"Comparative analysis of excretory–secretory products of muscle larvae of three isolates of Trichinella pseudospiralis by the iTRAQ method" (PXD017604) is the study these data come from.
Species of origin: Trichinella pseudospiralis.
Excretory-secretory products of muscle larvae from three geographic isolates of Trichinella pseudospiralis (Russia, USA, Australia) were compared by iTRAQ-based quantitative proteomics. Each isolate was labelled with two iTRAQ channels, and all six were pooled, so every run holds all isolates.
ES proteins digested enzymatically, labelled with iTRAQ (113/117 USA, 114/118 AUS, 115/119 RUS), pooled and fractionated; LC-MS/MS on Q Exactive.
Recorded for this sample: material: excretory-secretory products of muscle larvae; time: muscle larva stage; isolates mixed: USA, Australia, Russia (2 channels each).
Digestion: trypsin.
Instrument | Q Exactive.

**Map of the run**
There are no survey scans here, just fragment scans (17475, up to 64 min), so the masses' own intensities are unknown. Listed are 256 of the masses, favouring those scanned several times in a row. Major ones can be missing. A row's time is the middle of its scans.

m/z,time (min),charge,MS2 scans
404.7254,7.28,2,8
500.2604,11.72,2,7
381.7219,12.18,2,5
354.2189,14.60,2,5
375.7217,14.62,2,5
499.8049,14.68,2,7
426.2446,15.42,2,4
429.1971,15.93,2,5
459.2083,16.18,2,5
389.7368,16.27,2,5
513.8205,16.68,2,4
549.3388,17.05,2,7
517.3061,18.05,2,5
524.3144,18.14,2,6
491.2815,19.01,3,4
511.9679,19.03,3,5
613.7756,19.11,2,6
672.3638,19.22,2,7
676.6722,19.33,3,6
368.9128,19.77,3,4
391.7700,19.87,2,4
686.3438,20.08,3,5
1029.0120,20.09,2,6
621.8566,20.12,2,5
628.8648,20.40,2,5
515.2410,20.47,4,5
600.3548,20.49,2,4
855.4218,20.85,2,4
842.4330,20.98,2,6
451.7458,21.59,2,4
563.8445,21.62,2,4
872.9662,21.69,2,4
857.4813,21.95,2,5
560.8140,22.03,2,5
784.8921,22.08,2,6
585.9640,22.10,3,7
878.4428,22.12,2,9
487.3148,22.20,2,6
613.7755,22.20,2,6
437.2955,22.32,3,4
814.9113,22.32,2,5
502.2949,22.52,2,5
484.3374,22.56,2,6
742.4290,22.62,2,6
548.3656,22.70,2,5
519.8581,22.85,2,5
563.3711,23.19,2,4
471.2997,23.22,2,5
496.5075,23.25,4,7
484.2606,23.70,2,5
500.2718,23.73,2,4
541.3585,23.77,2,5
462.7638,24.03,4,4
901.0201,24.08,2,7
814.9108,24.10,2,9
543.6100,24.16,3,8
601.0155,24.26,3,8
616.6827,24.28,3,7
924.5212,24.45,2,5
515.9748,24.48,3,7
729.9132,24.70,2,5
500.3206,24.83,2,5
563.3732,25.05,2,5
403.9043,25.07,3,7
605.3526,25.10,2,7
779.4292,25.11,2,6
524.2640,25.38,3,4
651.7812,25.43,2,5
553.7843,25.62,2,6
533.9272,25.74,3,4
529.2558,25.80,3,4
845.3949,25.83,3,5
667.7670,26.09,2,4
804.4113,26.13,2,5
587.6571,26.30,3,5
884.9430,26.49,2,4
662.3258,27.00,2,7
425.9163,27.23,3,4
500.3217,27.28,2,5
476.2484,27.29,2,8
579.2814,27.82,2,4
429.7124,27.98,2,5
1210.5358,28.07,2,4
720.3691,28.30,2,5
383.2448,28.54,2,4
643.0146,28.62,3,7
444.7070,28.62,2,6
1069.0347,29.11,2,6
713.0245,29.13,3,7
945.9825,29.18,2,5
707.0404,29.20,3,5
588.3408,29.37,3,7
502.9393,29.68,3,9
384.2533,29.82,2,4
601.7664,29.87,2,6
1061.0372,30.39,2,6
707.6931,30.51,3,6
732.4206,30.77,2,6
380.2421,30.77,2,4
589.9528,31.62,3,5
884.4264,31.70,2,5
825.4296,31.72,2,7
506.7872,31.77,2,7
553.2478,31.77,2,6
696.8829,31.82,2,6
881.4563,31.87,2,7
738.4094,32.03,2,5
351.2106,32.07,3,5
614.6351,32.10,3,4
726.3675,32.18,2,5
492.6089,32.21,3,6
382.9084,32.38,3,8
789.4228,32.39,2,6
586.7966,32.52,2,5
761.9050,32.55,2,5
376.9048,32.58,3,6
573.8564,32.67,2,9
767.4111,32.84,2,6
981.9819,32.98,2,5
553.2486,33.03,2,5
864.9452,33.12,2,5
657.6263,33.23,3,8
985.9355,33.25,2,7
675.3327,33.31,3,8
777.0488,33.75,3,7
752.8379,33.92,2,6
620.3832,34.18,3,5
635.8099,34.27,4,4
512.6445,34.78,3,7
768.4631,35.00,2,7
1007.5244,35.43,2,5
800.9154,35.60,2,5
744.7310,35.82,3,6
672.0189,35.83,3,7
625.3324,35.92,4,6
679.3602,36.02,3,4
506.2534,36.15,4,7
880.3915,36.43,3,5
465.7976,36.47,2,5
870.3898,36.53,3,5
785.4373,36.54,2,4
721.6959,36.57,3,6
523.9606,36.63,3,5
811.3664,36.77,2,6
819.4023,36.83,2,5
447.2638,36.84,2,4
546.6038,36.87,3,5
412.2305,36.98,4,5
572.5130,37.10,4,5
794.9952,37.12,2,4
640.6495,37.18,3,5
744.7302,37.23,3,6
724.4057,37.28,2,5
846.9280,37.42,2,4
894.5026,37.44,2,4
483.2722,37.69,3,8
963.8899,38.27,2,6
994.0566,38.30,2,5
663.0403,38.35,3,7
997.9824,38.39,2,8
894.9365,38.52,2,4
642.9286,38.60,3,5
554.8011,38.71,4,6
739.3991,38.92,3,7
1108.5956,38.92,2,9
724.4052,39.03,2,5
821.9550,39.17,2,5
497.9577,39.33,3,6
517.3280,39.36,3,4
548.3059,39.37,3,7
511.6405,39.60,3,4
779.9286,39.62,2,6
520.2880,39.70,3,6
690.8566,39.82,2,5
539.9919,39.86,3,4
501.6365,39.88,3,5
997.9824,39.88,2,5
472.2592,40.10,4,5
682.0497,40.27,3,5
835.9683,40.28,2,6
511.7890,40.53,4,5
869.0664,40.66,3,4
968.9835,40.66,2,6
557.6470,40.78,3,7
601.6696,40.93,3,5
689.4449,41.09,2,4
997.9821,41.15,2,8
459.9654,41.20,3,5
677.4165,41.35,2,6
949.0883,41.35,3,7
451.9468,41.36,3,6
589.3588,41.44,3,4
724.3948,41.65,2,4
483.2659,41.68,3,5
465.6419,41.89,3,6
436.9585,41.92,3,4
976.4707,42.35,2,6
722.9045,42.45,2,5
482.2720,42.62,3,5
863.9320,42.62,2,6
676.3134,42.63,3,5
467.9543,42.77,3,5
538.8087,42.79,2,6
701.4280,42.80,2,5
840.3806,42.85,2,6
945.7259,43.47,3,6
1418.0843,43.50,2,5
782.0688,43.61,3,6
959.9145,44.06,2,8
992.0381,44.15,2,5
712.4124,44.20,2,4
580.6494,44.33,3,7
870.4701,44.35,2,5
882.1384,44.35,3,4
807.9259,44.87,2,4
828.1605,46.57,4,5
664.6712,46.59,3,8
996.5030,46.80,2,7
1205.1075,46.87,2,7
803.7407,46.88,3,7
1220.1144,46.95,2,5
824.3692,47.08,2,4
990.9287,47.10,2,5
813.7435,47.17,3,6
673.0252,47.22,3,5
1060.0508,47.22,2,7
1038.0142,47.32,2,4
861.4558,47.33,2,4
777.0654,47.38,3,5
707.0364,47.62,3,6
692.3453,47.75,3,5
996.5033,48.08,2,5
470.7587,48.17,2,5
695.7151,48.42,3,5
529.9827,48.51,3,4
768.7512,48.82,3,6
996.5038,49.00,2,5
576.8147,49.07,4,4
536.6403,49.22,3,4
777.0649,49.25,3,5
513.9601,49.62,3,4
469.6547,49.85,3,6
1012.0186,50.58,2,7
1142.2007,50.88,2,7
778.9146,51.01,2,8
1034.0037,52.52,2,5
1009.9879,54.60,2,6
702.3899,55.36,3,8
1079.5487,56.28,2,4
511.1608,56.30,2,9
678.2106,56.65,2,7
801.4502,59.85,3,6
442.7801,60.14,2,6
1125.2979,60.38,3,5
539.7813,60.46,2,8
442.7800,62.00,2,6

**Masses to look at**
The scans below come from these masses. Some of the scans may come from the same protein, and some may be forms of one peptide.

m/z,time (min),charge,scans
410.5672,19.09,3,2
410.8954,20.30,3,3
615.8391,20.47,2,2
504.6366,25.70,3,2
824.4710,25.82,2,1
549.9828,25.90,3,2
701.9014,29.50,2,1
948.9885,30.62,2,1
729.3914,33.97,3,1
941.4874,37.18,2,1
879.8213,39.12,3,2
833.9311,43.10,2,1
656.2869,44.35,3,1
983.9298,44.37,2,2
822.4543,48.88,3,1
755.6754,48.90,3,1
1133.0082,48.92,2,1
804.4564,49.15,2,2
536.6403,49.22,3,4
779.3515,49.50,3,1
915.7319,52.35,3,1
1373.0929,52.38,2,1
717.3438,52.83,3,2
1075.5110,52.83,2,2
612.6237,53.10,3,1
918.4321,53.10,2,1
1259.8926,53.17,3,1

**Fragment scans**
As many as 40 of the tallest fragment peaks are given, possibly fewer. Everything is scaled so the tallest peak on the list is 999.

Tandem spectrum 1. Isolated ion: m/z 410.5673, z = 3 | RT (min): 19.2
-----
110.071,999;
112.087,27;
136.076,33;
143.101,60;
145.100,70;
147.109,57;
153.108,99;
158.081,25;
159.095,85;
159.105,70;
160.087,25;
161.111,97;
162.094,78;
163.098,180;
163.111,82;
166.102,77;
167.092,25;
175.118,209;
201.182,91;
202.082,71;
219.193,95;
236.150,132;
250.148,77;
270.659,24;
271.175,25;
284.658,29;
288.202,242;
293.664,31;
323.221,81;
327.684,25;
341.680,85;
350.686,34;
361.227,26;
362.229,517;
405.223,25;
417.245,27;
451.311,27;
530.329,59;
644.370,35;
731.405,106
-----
Suggested sequence: (+304.21)-GHSNLEIR
Estimated confidence: 99%
From: Secreted protein (T4C_6079, A0A0V1K6G5)
Matched peaks: 110.071 (H immonium), 112.087 (R-NH3 immonium), 175.118 (y1), 202.082 (int SN), 250.148 (b2^2+), 271.175 (y2-NH3), 284.658 (b3-H2O^2+), 288.202 (y2), 293.664 (b3^2+), 341.680 (b4-H2O^2+), 350.686 (b4^2+), 362.229 (b1), 417.245 (y3), 530.329 (y4), 644.370 (y5), 731.405 (y6)

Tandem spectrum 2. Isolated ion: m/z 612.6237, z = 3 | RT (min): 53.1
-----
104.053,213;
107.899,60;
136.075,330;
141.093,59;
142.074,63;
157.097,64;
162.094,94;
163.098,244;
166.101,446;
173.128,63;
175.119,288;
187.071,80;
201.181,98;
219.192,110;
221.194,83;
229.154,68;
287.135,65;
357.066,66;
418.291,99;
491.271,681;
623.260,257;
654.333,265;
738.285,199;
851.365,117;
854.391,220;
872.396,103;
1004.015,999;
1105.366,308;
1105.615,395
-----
Suggested sequence: (+304.21)-ADYMSLLDAC(+45.99)VER
Estimated confidence: 99%
From: Secreted protein (T4C_6079, A0A0V1K6G5)
Matched peaks: 104.053 (M immonium), 136.075 (Y immonium), 175.119 (y1), 187.071 (int DA), 287.135 (y2-NH3), 491.271 (b2), 623.260 (y5), 654.333 (b3), 738.285 (y6), 851.365 (y7), 854.391 (b5-H2O), 872.396 (b5)

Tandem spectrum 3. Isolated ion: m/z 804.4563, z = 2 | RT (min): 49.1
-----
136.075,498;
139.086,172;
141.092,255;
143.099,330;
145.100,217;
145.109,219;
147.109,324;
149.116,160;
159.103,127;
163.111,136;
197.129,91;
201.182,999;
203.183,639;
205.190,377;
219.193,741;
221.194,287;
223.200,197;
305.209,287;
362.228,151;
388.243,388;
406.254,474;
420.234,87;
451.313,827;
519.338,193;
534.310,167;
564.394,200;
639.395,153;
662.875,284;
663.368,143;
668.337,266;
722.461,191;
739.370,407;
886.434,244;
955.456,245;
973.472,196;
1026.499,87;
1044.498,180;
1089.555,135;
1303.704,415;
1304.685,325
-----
Suggested sequence: (+304.21)-TLC(+45.99)AFSALK(+304.21)
Estimated confidence: 99%
From: Tissue-type plasminogen activator (Plat, A0A0V1JRY1)
Matched peaks: 305.209 (intact tag), 406.254 (b1), 451.313 (y1), 519.338 (b2), 564.394 (y2), 668.337 (b3), 722.461 (y4), 739.370 (b4), 886.434 (b5), 955.456 (b6-H2O), 973.472 (b6), 1026.499 (b7-H2O), 1044.498 (b7), 1089.555 (y7)

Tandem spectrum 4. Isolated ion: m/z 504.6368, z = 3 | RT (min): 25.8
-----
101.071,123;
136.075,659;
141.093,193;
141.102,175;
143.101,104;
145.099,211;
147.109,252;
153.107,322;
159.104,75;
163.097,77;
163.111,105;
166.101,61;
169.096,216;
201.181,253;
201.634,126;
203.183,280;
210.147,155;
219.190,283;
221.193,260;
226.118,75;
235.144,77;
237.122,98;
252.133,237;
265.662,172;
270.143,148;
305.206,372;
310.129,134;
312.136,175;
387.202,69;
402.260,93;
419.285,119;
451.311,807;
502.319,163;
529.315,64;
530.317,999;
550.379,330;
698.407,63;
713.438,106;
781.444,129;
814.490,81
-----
Suggested sequence: (+304.21)-PQPATYVK(+304.21)
Estimated confidence: 99%
From: Tissue-type plasminogen activator (Plat, A0A0V1JRY1)
Matched peaks: 101.071 (Q immonium), 136.075 (Y immonium), 169.096 (int PA), 252.133 (int PAT-H2O), 270.143 (int PAT), 305.206 (intact tag), 402.260 (b1), 451.311 (y1), 502.319 (a2), 530.317 (b2), 550.379 (y2), 698.407 (b4), 713.438 (y3), 781.444 (b5-H2O), 814.490 (y4)

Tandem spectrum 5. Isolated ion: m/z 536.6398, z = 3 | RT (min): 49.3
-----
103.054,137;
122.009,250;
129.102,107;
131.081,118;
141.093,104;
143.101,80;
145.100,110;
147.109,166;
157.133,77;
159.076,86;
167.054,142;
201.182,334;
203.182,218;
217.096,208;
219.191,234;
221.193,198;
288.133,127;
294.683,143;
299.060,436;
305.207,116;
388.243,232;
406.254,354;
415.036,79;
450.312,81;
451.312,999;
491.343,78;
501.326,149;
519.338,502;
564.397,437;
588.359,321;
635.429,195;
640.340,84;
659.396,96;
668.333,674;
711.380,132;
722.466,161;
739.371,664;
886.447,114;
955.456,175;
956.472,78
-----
The same neutral mass as scan 3, at another charge and at about the same time. Recurring here: that scan's b1, b2, b3, b4, b5, y1, y2 and y4.
Suggested sequence: (+304.21)-TLC(+45.99)AFSALK(+304.21)
Estimated confidence: 99%
From: Tissue-type plasminogen activator (Plat, A0A0V1JRY1)
Matched peaks: 131.081 (int SA-CO), 159.076 (int SA), 305.207 (intact tag), 406.254 (b1), 451.312 (y1), 491.343 (a2), 501.326 (b2-H2O), 519.338 (b2), 564.397 (y2), 635.429 (y3), 640.340 (a3), 668.333 (b3), 711.380 (a4), 722.466 (y4), 739.371 (b4), 886.447 (b5), 955.456 (b6-H2O)

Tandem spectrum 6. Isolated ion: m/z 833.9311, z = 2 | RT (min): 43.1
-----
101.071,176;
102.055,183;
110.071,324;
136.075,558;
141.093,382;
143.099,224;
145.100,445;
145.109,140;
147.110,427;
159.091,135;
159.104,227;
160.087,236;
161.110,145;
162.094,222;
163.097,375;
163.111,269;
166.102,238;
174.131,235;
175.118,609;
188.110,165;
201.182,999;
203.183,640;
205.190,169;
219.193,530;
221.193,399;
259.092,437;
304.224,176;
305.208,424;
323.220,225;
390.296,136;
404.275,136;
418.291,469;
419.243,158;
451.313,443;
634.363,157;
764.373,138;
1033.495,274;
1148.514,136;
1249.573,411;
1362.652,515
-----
Suggested sequence: (+304.21)-LTDEEVQEMIR
Estimated confidence: 99%
From: Calmodulin (T4B_15019, A0A0V1IJQ9)
Matched peaks: 101.071 (Q immonium), 102.055 (E immonium), 175.118 (y1), 390.296 (a1), 418.291 (b1), 419.243 (y3), 634.363 (b3), 1033.495 (y8), 1148.514 (y9), 1249.573 (y10), 1362.652 (b9-NH3)

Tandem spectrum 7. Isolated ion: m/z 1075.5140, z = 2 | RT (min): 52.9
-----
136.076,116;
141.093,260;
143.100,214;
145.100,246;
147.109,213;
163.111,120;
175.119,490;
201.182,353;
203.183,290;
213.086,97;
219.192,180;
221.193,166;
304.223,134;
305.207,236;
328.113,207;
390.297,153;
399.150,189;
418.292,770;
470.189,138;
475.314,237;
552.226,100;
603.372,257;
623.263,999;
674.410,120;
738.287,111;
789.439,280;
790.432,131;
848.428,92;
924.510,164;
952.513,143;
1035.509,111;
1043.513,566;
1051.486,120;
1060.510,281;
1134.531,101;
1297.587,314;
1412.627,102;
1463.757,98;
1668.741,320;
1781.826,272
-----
Relative to scan 2, the neutral mass is about 314.16 Da heavier. Shared peaks include that scan's y1, y5 and y6.
Suggested sequence: (+304.21)-LGQADYM(+15.99)SLLDAC(+45.99)VER
Estimated confidence: 99%
From: Secreted protein (T4C_6079, A0A0V1K6G5)
Matched peaks: 136.076 (Y immonium), 175.119 (y1), 390.297 (a1), 418.292 (b1), 475.314 (b2), 552.226 (y4), 603.372 (b3), 623.263 (y5), 674.410 (b4), 738.287 (y6), 789.439 (b5), 924.510 (a6), 952.513 (b6), 1043.513 (parent-CH4SO^2+), 1051.486 (y9), 1297.587 (y11-CH4SO), 1463.757 (b11-CH4SO)

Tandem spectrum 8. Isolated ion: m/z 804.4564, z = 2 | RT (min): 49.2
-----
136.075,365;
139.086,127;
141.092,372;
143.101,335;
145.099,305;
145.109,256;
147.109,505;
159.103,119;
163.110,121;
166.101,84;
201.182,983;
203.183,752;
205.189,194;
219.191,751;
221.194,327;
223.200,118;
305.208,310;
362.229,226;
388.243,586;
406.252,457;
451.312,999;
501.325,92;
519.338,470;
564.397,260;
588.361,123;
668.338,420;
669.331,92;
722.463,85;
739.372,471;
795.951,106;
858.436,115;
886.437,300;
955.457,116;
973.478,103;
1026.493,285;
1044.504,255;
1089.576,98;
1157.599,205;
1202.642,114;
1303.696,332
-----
The same precursor as scan 3 and at about the same time. Recurring here: that scan's b4, b5, b6, b7, y1, y2, y4 and y7.
Suggested sequence: (+304.21)-TLC(+45.99)AFSALK(+304.21)
Estimated confidence: 99%
From: Tissue-type plasminogen activator (Plat, A0A0V1JRY1)
Matched peaks: 305.208 (intact tag), 406.252 (b1), 451.312 (y1), 501.325 (b2-H2O), 519.338 (b2), 564.397 (y2), 668.338 (b3), 722.463 (y4), 739.372 (b4), 858.436 (a5), 886.437 (b5), 955.457 (b6-H2O), 973.478 (b6), 1026.493 (b7-H2O), 1044.504 (b7), 1089.576 (y7), 1157.599 (b8), 1202.642 (y8)

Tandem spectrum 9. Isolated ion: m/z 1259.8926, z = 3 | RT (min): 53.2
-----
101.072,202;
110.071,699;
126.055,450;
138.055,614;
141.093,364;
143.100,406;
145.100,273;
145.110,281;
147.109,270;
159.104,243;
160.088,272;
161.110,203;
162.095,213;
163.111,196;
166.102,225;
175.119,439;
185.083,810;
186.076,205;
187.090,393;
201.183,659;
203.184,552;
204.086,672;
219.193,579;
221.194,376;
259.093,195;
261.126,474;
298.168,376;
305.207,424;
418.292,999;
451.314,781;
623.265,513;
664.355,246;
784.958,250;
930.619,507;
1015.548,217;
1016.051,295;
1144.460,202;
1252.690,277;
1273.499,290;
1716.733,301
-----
Compared with scan 7, the neutral mass is about 1627.64 Da heavier. Recurring here: scan 7's b1, y1 and y5.
Suggested sequence: (+304.21)-LMDEC(+45.99)SDEPEIQAHLGQADYMSLLDAC(+45.99)VER
Estimated confidence: 60%
From: Secreted protein (T4C_6079, A0A0V1K6G5), if the peptide is right
Matched peaks: 101.072 (Q immonium), 110.071 (H immonium), 175.119 (y1), 418.292 (b1), 623.265 (y5), 664.355 (b3), 1144.460 (b7), 1273.499 (b8), 1716.733 (y15)

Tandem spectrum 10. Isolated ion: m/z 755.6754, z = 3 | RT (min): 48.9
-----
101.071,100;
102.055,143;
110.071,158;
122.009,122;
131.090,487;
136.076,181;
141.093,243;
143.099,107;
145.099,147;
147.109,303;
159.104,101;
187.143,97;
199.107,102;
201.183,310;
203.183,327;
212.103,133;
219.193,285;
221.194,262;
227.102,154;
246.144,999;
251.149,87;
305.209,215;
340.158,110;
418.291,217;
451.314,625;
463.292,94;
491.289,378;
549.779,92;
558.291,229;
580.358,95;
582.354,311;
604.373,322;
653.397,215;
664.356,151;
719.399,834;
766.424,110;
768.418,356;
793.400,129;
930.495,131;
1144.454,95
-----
Suggested sequence: (+304.21)-LMDEC(+45.99)SDEPEIQAHLGQ
Estimated confidence: 70%
From: Secreted protein (T4C_6079, A0A0V1K6G5), if the peptide is right
Matched peaks: 101.071 (Q immonium), 102.055 (E immonium), 110.071 (H immonium), 305.209 (intact tag), 418.291 (b1), 664.356 (b3), 766.424 (y7), 793.400 (b4), 1144.454 (b7)

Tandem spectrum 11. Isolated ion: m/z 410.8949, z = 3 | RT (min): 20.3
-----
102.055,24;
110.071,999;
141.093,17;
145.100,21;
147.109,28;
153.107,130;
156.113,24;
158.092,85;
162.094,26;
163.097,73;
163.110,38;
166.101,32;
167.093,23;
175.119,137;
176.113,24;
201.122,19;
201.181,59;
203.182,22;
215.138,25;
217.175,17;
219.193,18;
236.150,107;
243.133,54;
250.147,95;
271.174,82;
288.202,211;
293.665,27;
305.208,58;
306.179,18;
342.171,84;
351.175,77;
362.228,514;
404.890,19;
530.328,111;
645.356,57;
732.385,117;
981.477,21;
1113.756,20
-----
Compared with scan 1, the neutral mass is about 0.98 Da heavier. Shared peaks include that scan's b1, b2^2+, b3^2+, y1, y2 and y4. Shifted by that mass, divided by the ion's charge: that scan's b4^2+ to 351.175, y5 to 645.356, y6 to 732.385.
Suggested sequence: (+304.21)-GHSN(+0.98)LEIR
Estimated confidence: 99%
From: Secreted protein (T4C_6079, A0A0V1K6G5)
Matched peaks: 102.055 (E immonium), 110.071 (H immonium), 158.092 (y1-NH3), 175.119 (y1), 215.138 (int LE-CO), 243.133 (int LE), 250.147 (b2^2+), 271.174 (y2-NH3), 288.202 (y2), 293.665 (b3^2+), 342.171 (b4-H2O^2+), 351.175 (b4^2+), 362.228 (b1), 404.890 (parent-H2O^3+), 530.328 (y4), 645.356 (y5), 732.385 (y6)

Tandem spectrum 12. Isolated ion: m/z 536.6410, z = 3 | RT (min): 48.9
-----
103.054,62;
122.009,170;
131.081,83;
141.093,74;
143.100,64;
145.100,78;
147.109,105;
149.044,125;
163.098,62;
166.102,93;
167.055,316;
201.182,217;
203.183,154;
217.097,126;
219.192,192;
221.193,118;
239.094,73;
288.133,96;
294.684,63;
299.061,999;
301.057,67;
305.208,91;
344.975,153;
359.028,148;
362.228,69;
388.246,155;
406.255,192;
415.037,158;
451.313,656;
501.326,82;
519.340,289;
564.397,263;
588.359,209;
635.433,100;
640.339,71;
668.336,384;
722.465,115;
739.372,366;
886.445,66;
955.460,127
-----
Same neutral mass as scan 8, at another charge and at about the same time. Recurring here: that scan's b1, b2, b3, b4, b5, y1, y2 and y4.
Suggested sequence: (+304.21)-TLC(+45.99)AFSALK(+304.21)
Estimated confidence: 99%
From: Tissue-type plasminogen activator (Plat, A0A0V1JRY1)
Matched peaks: 305.208 (intact tag), 406.255 (b1), 451.313 (y1), 501.326 (b2-H2O), 519.340 (b2), 564.397 (y2), 635.433 (y3), 640.339 (a3), 668.336 (b3), 722.465 (y4), 739.372 (b4), 886.445 (b5), 955.460 (b6-H2O)

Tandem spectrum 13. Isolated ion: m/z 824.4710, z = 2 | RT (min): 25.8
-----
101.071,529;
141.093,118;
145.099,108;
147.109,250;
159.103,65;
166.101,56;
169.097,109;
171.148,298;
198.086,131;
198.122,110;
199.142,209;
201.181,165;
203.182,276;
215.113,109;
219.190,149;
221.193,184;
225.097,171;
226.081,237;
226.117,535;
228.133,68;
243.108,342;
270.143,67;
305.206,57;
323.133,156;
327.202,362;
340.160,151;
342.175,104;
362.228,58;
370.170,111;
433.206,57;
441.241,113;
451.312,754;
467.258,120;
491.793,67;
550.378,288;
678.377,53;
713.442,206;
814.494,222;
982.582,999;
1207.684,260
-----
Against scan 4, this peptide measures about 136.04 Da heavier. Recurring here: that scan's y1, y2, y3 and y4.
Suggested sequence: VVQNPQPATYVK(+304.21)
Estimated confidence: 99%
From: Tissue-type plasminogen activator (Plat, A0A0V1JRY1)
Matched peaks: 101.071 (Q immonium), 169.097 (int PA), 171.148 (a2), 198.122 (int PQ-CO), 199.142 (b2), 215.113 (int QN-CO), 226.117 (int PQ), 228.133 (int VQ), 243.108 (int QN), 270.143 (int PAT), 327.202 (b3), 340.160 (int QNP), 342.175 (int VQN), 433.206 (int PATY), 441.241 (b4), 451.312 (y1), 491.793 (y6^2+), 550.378 (y2), 713.442 (y3), 814.494 (y4), 982.582 (y6), 1207.684 (y8)

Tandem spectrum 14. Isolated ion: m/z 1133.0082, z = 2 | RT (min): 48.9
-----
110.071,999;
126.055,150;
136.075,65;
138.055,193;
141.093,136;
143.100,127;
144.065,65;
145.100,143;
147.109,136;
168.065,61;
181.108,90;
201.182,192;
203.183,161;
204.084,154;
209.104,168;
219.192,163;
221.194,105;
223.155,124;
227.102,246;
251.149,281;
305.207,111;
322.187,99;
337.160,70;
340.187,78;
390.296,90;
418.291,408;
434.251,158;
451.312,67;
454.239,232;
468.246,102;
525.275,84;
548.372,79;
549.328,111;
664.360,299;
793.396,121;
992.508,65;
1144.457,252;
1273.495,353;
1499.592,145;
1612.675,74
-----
Suggested sequence: (+304.21)-LMDEC(+45.99)SDEPEIQAHLGQ
Estimated confidence: 99%
From: Secreted protein (T4C_6079, A0A0V1K6G5)
Matched peaks: 110.071 (H immonium), 181.108 (int AH-CO), 209.104 (int AH), 223.155 (int HL-CO), 227.102 (int EP), 251.149 (int HL), 322.187 (int AHL), 337.160 (int QAH), 340.187 (int PEI), 390.296 (a1), 418.291 (b1), 454.239 (y4), 468.246 (int PEIQ), 525.275 (y5), 549.328 (b2), 664.360 (b3), 793.396 (b4), 992.508 (y9), 1144.457 (b7), 1273.495 (b8), 1499.592 (b10), 1612.675 (b11)

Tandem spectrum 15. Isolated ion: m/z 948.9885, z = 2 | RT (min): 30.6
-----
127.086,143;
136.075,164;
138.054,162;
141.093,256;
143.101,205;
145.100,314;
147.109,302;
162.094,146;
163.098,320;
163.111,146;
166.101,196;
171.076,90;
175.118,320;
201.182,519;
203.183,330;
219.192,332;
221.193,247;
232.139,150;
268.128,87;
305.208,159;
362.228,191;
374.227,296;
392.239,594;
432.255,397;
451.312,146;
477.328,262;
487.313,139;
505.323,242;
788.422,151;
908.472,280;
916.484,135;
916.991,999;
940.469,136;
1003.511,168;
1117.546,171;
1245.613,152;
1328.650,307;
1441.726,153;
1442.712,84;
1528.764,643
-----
Suggested sequence: (+304.21)-SIM(+15.99)QNSQNLESIGR
Estimated confidence: 99%
From: Tissue-type plasminogen activator (Plat, A0A0V1JRY1)
Matched peaks: 175.118 (y1), 232.139 (y2), 392.239 (b1), 432.255 (y4), 477.328 (a2), 487.313 (b2-H2O), 505.323 (b2), 788.422 (y7), 916.484 (y8), 916.991 (parent-CH4SO^2+), 940.469 (parent-NH3^2+), 1003.511 (y9), 1117.546 (y10), 1245.613 (y11), 1328.650 (y12-CH4SO), 1441.726 (y13-CH4SO)

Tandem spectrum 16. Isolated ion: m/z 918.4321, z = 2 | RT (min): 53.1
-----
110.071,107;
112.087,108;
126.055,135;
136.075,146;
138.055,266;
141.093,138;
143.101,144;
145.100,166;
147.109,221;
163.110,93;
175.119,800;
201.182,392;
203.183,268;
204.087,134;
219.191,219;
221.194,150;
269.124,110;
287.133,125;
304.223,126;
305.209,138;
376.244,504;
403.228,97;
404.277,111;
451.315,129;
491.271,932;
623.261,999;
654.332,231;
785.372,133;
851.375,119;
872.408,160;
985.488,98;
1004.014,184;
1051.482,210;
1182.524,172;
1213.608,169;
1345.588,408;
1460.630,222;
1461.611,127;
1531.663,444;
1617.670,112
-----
The same neutral mass as scan 2, at another charge and at about the same time. Recurring here: that scan's b2, b3, b5, y1, y5 and y7.
Suggested sequence: (+304.21)-ADYMSLLDAC(+45.99)VER
Estimated confidence: 99%
From: Secreted protein (T4C_6079, A0A0V1K6G5)
Matched peaks: 112.087 (R-NH3 immonium), 136.075 (Y immonium), 175.119 (y1), 287.133 (y2-NH3), 305.209 (intact tag), 376.244 (b1), 403.228 (y3), 491.271 (b2), 623.261 (y5), 654.332 (b3), 785.372 (b4), 851.375 (y7), 872.408 (b5), 985.488 (b6), 1051.482 (y9), 1182.524 (y10), 1213.608 (b8), 1345.588 (y11), 1460.630 (y12)

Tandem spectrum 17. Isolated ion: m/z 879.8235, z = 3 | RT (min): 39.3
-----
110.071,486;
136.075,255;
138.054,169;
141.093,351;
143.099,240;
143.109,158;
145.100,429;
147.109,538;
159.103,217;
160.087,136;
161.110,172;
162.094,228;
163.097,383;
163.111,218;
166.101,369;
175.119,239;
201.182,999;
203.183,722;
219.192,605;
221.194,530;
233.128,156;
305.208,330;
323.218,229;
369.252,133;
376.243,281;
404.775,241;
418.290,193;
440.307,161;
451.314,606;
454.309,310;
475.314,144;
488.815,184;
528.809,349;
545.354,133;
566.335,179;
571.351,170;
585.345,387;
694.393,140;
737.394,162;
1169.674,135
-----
Suggested sequence: (+304.21)-K(+304.21)AVC(+45.99)LPYSNAELQDK(+304.21)
Estimated confidence: 99%
From: Tissue-type plasminogen activator (Plat, A0A0V1JRY1)
Matched peaks: 136.075 (Y immonium), 305.208 (intact tag), 369.252 (b1^2+), 404.775 (b2^2+), 451.314 (y1), 454.309 (b3^2+), 528.809 (b4^2+), 566.335 (y2), 585.345 (b5^2+), 694.393 (y3), 1169.674 (b5)

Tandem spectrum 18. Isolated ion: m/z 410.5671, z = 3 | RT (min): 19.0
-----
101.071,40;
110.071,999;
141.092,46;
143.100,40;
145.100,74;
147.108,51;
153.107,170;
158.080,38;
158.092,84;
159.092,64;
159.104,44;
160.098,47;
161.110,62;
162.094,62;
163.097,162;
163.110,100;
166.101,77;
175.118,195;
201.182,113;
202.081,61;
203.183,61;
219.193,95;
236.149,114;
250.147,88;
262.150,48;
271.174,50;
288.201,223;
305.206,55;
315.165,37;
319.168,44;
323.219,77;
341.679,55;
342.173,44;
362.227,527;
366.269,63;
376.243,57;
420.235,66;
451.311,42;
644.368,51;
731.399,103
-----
Same precursor as scan 1 and at about the same time. Recurring here: scan 1's b1, b2^2+, y1, y2, y5 and y6.
Suggested sequence: (+304.21)-GHSNLEIR
Estimated confidence: 99%
From: Secreted protein (T4C_6079, A0A0V1K6G5)
Matched peaks: 110.071 (H immonium), 158.092 (y1-NH3), 175.118 (y1), 202.081 (int SN), 250.147 (b2^2+), 271.174 (y2-NH3), 288.201 (y2), 315.165 (int SNL), 341.679 (b4-H2O^2+), 342.173 (b4-NH3^2+), 362.227 (b1), 644.368 (y5), 731.399 (y6)

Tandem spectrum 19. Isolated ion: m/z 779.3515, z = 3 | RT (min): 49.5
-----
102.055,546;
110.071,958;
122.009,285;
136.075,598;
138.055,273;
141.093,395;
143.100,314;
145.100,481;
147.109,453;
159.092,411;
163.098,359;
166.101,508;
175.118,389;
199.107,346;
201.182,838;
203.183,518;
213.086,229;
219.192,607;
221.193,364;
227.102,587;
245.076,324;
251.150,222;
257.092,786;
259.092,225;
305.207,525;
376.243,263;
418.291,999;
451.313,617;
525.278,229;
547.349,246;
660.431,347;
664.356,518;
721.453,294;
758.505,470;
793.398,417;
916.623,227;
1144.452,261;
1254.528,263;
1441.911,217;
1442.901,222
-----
Compared with scan 14, this peptide measures about 71.03 Da heavier. The peaks in common include that scan's b1, b3, b4 and b7.
Suggested sequence: (+304.21)-LMDEC(+45.99)SDEPEIQAHLGQA
Estimated confidence: 75%
From: Secreted protein (T4C_6079, A0A0V1K6G5), if the peptide is right
Matched peaks: 102.055 (E immonium), 110.071 (H immonium), 305.207 (intact tag), 418.291 (b1), 664.356 (b3), 793.398 (b4), 1144.452 (b7)

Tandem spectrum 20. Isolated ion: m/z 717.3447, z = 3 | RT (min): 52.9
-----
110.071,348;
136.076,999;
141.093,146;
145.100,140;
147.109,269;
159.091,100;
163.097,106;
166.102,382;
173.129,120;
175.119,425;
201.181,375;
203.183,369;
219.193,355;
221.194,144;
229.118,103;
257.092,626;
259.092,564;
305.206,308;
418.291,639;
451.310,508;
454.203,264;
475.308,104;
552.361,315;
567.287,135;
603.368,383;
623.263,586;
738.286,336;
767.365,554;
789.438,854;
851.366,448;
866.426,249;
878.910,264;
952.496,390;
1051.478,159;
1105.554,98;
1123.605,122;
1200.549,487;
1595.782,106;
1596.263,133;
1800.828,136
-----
The same neutral mass as scan 7, in a different charge state and at about the same time. The peaks in common include scan 7's b2, b3, b5, b6, y1, y5, y6 and y9.
Suggested sequence: (+304.21)-LGQADYM(+15.99)SLLDAC(+45.99)VER
Estimated confidence: 99%
From: Secreted protein (T4C_6079, A0A0V1K6G5)
Matched peaks: 136.076 (Y immonium), 175.119 (y1), 418.291 (b1), 475.308 (b2), 603.368 (b3), 623.263 (y5), 738.286 (y6), 789.438 (b5), 851.366 (y7), 952.496 (b6), 1051.478 (y9)

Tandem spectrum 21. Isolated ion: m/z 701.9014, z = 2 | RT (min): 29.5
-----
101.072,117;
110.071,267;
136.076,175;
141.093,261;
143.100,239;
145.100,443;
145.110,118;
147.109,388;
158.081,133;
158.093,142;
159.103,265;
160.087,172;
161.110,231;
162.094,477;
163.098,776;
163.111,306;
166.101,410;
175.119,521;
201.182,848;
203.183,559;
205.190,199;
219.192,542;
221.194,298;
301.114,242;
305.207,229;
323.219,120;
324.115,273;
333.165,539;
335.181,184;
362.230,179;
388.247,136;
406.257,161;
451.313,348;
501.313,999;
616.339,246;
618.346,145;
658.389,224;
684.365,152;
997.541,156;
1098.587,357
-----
Suggested sequence: (+304.21)-TGPNLN(+0.98)GIVGR
Estimated confidence: 70%
From: Large ribosomal subunit protein eL20 (RpL18A, A0A0V1ISJ2), if the peptide is right
Matched peaks: 158.093 (y1-NH3), 175.119 (y1), 406.257 (b1), 501.313 (y5), 616.339 (y6), 997.541 (y10)

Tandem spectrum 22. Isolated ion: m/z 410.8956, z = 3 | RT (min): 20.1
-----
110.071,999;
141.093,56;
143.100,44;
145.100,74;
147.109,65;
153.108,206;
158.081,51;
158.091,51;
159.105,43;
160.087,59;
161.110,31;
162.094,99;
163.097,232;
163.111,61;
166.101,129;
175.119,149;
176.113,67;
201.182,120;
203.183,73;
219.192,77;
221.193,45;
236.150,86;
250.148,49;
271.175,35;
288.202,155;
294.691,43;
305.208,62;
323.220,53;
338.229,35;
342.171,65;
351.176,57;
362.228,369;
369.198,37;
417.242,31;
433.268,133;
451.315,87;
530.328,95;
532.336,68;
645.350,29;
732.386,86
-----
Same precursor as scan 11 and at about the same time. Recurring here: scan 11's b1, b2^2+, b4^2+, y1, y2, y4, y5 and y6.
Suggested sequence: (+304.21)-GHSN(+0.98)LEIR
Estimated confidence: 99%
From: Secreted protein (T4C_6079, A0A0V1K6G5)
Matched peaks: 110.071 (H immonium), 158.091 (y1-NH3), 175.119 (y1), 250.148 (b2^2+), 271.175 (y2-NH3), 288.202 (y2), 305.208 (intact tag), 342.171 (b4-H2O^2+), 351.176 (b4^2+), 362.228 (b1), 417.242 (y3), 530.328 (y4), 645.350 (y5), 732.386 (y6)

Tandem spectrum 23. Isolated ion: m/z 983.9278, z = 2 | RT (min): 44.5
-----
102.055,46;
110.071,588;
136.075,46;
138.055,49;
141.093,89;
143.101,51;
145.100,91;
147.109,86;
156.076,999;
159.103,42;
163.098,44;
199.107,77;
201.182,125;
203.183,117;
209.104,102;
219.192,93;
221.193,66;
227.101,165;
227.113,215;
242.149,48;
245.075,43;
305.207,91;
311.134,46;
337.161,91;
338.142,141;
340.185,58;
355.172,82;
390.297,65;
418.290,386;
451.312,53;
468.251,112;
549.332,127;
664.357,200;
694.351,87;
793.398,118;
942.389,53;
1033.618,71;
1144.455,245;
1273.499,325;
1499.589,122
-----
Relative to scan 14, the neutral mass is about 298.16 Da lighter. Shared peaks include scan 14's b1, b2, b3, b4, b7, b8 and b10. Moved by the same mass: scan 14's y4 to 156.076 (y1 here), y5 to 227.113 (y2 here), y9 to 694.351 (y6 here).
Suggested sequence: (+304.21)-LMDEC(+45.99)SDEPEIQAH
Estimated confidence: 99%
From: Secreted protein (T4C_6079, A0A0V1K6G5)
Matched peaks: 102.055 (E immonium), 110.071 (H immonium), 156.076 (y1), 199.107 (int EP-CO), 209.104 (y2-H2O), 227.101 (int EP), 227.113 (y2), 242.149 (int IQ), 245.075 (int DE), 337.161 (y3-H2O), 338.142 (y3-NH3), 340.185 (int PEI), 355.172 (y3), 390.297 (a1), 418.290 (b1), 468.251 (y4), 549.332 (b2), 664.357 (b3), 694.351 (y6), 793.398 (b4), 942.389 (b5), 1144.455 (b7), 1273.499 (b8), 1499.589 (b10)

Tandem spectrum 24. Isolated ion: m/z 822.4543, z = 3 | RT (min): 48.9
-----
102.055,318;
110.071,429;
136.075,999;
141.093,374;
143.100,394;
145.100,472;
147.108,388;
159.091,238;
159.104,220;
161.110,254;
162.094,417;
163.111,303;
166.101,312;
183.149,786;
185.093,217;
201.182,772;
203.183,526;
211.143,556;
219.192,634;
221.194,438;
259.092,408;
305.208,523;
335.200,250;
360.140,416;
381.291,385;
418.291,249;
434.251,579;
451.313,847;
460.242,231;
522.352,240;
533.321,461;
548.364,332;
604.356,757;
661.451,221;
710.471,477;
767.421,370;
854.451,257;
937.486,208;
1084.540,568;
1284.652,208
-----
Suggested sequence: (+304.21)-VYEAK(+304.21)SLEIFSRDGSR
Estimated confidence: 60%
From: MRH domain-containing protein (T4A_9565, A0A0V1E1D6), if the peptide is right
Matched peaks: 102.055 (E immonium), 136.075 (Y immonium), 460.242 (y8-H2O^2+), 767.421 (b4), 937.486 (y8)

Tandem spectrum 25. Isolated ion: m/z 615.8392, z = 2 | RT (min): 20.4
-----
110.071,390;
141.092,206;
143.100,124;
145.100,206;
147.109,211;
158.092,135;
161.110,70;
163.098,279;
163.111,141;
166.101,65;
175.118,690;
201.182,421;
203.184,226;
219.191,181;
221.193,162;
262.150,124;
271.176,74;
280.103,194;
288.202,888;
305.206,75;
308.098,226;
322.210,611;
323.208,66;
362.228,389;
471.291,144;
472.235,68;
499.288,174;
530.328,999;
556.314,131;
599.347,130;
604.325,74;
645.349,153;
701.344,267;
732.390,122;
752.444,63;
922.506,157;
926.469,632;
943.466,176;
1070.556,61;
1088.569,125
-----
The same neutral mass as scan 11, in a different charge state and at about the same time. Shared peaks include scan 11's b1, y1, y2, y4, y5 and y6.
Suggested sequence: (+304.21)-GHSN(+0.98)LEIR
Estimated confidence: 99%
From: Secreted protein (T4C_6079, A0A0V1K6G5)
Matched peaks: 110.071 (H immonium), 158.092 (y1-NH3), 175.118 (y1), 271.176 (y2-NH3), 288.202 (y2), 362.228 (b1), 471.291 (a2), 472.235 (b6^2+), 499.288 (b2), 530.328 (y4), 645.349 (y5), 701.344 (b4), 732.390 (y6), 926.469 (b6-NH3), 943.466 (b6)

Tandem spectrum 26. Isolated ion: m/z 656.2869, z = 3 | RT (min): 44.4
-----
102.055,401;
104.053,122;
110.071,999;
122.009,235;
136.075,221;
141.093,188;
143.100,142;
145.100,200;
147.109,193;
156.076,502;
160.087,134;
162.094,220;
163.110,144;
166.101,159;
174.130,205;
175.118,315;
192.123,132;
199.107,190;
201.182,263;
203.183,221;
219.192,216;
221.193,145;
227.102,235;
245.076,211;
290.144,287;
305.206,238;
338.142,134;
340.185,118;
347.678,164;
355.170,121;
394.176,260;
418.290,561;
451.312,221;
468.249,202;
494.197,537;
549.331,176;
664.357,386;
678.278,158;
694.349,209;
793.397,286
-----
Same neutral mass as scan 23, at another charge and at about the same time. The peaks in common include that scan's b1, b2, b3, b4, y1, y3, y4 and y6.
Suggested sequence: (+304.21)-LMDEC(+45.99)SDEPEIQAH
Estimated confidence: 99%
From: Secreted protein (T4C_6079, A0A0V1K6G5)
Matched peaks: 102.055 (E immonium), 104.053 (M immonium), 110.071 (H immonium), 156.076 (y1), 199.107 (int EP-CO), 227.102 (int EP), 245.076 (int DE), 290.144 (y5-H2O^2+), 338.142 (y3-NH3), 340.185 (int PEI), 347.678 (y6^2+), 355.170 (y3), 418.290 (b1), 468.249 (y4), 549.331 (b2), 664.357 (b3), 694.349 (y6), 793.397 (b4)

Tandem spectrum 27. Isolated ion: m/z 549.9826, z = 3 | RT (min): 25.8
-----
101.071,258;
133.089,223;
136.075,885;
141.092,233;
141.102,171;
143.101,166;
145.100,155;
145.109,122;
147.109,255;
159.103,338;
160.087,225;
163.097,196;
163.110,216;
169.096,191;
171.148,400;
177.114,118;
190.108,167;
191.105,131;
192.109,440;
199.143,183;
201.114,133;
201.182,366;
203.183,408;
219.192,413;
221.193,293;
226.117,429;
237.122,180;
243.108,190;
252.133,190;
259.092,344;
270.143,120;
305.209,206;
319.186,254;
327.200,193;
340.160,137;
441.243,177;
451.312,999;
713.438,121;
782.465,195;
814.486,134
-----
The same neutral mass as scan 13, in a different charge state and at about the same time. Shared peaks include scan 13's b2, b3, b4, y1, y3 and y4.
Suggested sequence: VVQNPQPATYVK(+304.21)
Estimated confidence: 99%
From: Tissue-type plasminogen activator (Plat, A0A0V1JRY1)
Matched peaks: 101.071 (Q immonium), 136.075 (Y immonium), 171.148 (a2), 199.143 (b2), 252.133 (int PAT-H2O), 270.143 (int PAT), 305.209 (intact tag), 327.200 (b3), 340.160 (int QNP), 441.243 (b4), 451.312 (y1), 713.438 (y3), 814.486 (y4)

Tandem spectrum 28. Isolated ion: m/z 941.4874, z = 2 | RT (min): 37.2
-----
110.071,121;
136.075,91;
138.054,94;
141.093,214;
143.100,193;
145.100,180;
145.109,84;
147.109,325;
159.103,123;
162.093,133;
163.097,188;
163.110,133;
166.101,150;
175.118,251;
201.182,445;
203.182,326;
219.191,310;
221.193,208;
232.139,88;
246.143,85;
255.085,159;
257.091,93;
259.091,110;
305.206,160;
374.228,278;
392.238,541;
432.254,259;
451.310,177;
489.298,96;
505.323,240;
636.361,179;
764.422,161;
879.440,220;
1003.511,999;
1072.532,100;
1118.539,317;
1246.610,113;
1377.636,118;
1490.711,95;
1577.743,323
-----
Relative to scan 15, this peptide measures about 15.00 Da lighter. The peaks in common include that scan's b1, b2, y1, y2, y4 and y9.
Suggested sequence: (+304.21)-SIMQN(+0.98)SQNLESIGR
Estimated confidence: 99%
From: Tissue-type plasminogen activator (Plat, A0A0V1JRY1)
Matched peaks: 175.118 (y1), 232.139 (y2), 392.238 (b1), 432.254 (y4), 505.323 (b2), 636.361 (b3), 764.422 (b4), 879.440 (b5), 1003.511 (y9), 1118.539 (y10), 1246.610 (y11), 1377.636 (y12), 1490.711 (y13)

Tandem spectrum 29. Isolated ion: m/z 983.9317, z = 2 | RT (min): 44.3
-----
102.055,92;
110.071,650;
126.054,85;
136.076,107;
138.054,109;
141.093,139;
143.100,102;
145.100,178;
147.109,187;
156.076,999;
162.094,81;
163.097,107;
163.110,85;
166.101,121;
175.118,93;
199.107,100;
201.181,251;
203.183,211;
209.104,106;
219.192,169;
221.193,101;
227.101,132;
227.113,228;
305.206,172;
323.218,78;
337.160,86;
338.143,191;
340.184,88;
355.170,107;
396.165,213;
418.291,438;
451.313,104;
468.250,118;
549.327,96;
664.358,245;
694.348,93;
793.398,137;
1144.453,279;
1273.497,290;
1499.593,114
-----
Same precursor as scan 23 and at about the same time. Recurring here: scan 23's b7, b8, b10, y1, y2, y3, y4 and y6.
Suggested sequence: (+304.21)-LMDEC(+45.99)SDEPEIQAH
Estimated confidence: 99%
From: Secreted protein (T4C_6079, A0A0V1K6G5)
Matched peaks: 102.055 (E immonium), 110.071 (H immonium), 156.076 (y1), 199.107 (int EP-CO), 209.104 (y2-H2O), 227.101 (int EP), 227.113 (y2), 337.160 (y3-H2O), 338.143 (y3-NH3), 340.184 (int PEI), 355.170 (y3), 418.291 (b1), 468.250 (y4), 549.327 (b2), 664.358 (b3), 694.348 (y6), 793.398 (b4), 1144.453 (b7), 1273.497 (b8), 1499.593 (b10)

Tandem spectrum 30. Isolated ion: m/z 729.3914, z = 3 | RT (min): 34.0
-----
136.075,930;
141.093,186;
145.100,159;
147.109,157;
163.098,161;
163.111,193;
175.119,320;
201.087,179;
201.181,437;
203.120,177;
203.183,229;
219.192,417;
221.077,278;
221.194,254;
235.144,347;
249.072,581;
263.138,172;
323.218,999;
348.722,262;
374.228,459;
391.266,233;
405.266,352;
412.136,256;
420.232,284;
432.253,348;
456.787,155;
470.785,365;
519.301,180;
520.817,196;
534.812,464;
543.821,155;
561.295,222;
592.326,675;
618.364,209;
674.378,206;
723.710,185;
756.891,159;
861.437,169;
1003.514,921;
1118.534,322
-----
Suggested sequence: (+304.21)-FRSIMQNSQNLESIGR as its M+2 isotope
Estimated confidence: 45%
Other candidates: (+304.21)-FRSIMQN(+0.98)SQNLESIGR as its M+1 isotope, probability 30%
The extra dalton could be deamidation or an isotope peak.
From: Tissue-type plasminogen activator (Plat, A0A0V1JRY1), if the peptide is right
Matched peaks under the best match: 175.119 (y1), 432.253 (y4), 561.295 (y5), 674.378 (y6), 1003.514 (y9)

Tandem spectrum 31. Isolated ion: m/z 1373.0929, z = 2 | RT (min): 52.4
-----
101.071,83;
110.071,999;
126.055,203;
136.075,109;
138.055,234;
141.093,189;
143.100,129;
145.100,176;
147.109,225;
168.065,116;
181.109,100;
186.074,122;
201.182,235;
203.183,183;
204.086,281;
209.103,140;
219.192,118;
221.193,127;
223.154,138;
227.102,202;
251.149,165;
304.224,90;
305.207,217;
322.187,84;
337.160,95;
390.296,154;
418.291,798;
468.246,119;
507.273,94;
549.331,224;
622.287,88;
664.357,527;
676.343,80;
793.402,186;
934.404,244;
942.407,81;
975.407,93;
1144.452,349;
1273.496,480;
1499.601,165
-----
Against scan 14, this peptide measures about 480.17 Da heavier. The peaks in common include that scan's b1, b2, b3, b4, b7, b8 and b10. Moved by the same mass: scan 14's y4 to 934.404 (y8 here).
Suggested sequence: (+304.21)-LMDEC(+45.99)SDEPEIQAHLGQADYM
Estimated confidence: 90%
From: Secreted protein (T4C_6079, A0A0V1K6G5)
Matched peaks: 101.071 (Q immonium), 110.071 (H immonium), 136.075 (Y immonium), 181.109 (int AH-CO), 209.103 (int AH), 223.154 (int HL-CO), 227.102 (int EP), 251.149 (int HL), 322.187 (int AHL), 337.160 (int QAH), 390.296 (a1), 418.291 (b1), 468.246 (int PEIQ), 549.331 (b2), 664.357 (b3), 793.402 (b4), 934.404 (y8), 942.407 (b5), 1144.452 (b7), 1273.496 (b8), 1499.601 (b10)

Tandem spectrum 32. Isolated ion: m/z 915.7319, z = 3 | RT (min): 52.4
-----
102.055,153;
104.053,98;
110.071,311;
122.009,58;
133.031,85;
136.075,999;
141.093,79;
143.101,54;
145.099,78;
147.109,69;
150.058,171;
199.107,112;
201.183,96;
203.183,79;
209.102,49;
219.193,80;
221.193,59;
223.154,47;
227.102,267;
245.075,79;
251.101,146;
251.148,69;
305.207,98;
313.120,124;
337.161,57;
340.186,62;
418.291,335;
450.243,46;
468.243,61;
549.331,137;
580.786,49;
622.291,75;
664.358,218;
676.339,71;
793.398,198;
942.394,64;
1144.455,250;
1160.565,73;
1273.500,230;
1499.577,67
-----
The same neutral mass as scan 31, at another charge and at about the same time. Recurring here: scan 31's b1, b2, b3, b4, b5, b7, b8 and b10.
Suggested sequence: (+304.21)-LMDEC(+45.99)SDEPEIQAHLGQADYM
Estimated confidence: 99%
From: Secreted protein (T4C_6079, A0A0V1K6G5)
Matched peaks: 102.055 (E immonium), 104.053 (M immonium), 110.071 (H immonium), 136.075 (Y immonium), 150.058 (y1), 199.107 (int EP-CO), 209.102 (int AH), 223.154 (int HL-CO), 227.102 (int EP), 245.075 (int DE), 251.148 (int HL), 305.207 (intact tag), 313.120 (y2), 337.161 (int QAH), 340.186 (int PEI), 418.291 (b1), 450.243 (int IQAH), 468.243 (int PEIQ), 549.331 (b2), 664.358 (b3), 676.339 (int PEIQAH), 793.398 (b4), 942.394 (b5), 1144.455 (b7), 1273.500 (b8), 1499.577 (b10)

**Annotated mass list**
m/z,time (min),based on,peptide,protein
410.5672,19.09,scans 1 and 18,(+304.21)-GHSNLEIR,Secreted protein (A0A0V1K6G5)
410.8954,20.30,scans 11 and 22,(+304.21)-GHSN(+0.98)LEIR,Secreted protein (A0A0V1K6G5)
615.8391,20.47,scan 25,(+304.21)-GHSN(+0.98)LEIR,Secreted protein (A0A0V1K6G5)
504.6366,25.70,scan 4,(+304.21)-PQPATYVK(+304.21),Plat
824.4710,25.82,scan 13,VVQNPQPATYVK(+304.21),Plat
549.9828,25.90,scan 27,VVQNPQPATYVK(+304.21),Plat
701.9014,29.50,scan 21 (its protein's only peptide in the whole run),(+304.21)-TGPNLN(+0.98)GIVGR (uncertain),"RpL18A, if the peptide is right (rests on one peptide)"
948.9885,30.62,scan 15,(+304.21)-SIM(+15.99)QNSQNLESIGR,Plat
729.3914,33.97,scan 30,(+304.21)-FRSIMQNSQNLESIGR as its M+2 isotope (only a guess),"Plat, if the peptide is right"
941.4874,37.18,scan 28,(+304.21)-SIMQN(+0.98)SQNLESIGR,Plat
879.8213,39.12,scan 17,(+304.21)-K(+304.21)AVC(+45.99)LPYSNAELQDK(+304.21),Plat
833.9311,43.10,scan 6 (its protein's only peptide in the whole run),(+304.21)-LTDEEVQEMIR,Calmodulin (A0A0V1IJQ9) (rests on one peptide)
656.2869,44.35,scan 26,(+304.21)-LMDEC(+45.99)SDEPEIQAH,Secreted protein (A0A0V1K6G5)
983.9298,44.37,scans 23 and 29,(+304.21)-LMDEC(+45.99)SDEPEIQAH,Secreted protein (A0A0V1K6G5)
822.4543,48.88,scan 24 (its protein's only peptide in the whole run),(+304.21)-VYEAK(+304.21)SLEIFSRDGSR (uncertain),"MRH domain-containing protein (A0A0V1E1D6), if the peptide is right (rests on one peptide)"
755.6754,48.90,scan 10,(+304.21)-LMDEC(+45.99)SDEPEIQAHLGQ (uncertain),"Secreted protein (A0A0V1K6G5), if the peptide is right"
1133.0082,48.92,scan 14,(+304.21)-LMDEC(+45.99)SDEPEIQAHLGQ,Secreted protein (A0A0V1K6G5)
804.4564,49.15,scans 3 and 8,(+304.21)-TLC(+45.99)AFSALK(+304.21),Plat
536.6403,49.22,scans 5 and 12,(+304.21)-TLC(+45.99)AFSALK(+304.21),Plat
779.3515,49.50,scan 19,(+304.21)-LMDEC(+45.99)SDEPEIQAHLGQA (uncertain),"Secreted protein (A0A0V1K6G5), if the peptide is right"
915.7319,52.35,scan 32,(+304.21)-LMDEC(+45.99)SDEPEIQAHLGQADYM,Secreted protein (A0A0V1K6G5)
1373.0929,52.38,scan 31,(+304.21)-LMDEC(+45.99)SDEPEIQAHLGQADYM,Secreted protein (A0A0V1K6G5)
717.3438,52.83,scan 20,(+304.21)-LGQADYM(+15.99)SLLDAC(+45.99)VER,Secreted protein (A0A0V1K6G5)
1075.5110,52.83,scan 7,(+304.21)-LGQADYM(+15.99)SLLDAC(+45.99)VER,Secreted protein (A0A0V1K6G5)
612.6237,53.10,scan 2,(+304.21)-ADYMSLLDAC(+45.99)VER,Secreted protein (A0A0V1K6G5)
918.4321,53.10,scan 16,(+304.21)-ADYMSLLDAC(+45.99)VER,Secreted protein (A0A0V1K6G5)
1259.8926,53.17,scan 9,(+304.21)-LMDEC(+45.99)SDEPEIQAHLGQADYMSLLDAC(+45.99)VER (uncertain),"Secreted protein (A0A0V1K6G5), if the peptide is right"

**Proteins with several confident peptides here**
- Scans 1, 2, 7, 11, 14, 16, 18, 20, 22, 23, 25, 26, 29, 31 and 32: 6 peptides of Secreted protein (T4C_6079, A0A0V1K6G5). These scans cover residues 25-62 of its 100 residues. Scans 9, 10 and 19 may belong here too.
- Scans 3, 4, 5, 8, 12, 13, 15, 17, 27 and 28: 5 peptides of Tissue-type plasminogen activator (Plat, A0A0V1JRY1). These scans cover residues 209-232, 338-349 and 355-368 of its 375 residues. Scan 30 may belong here too.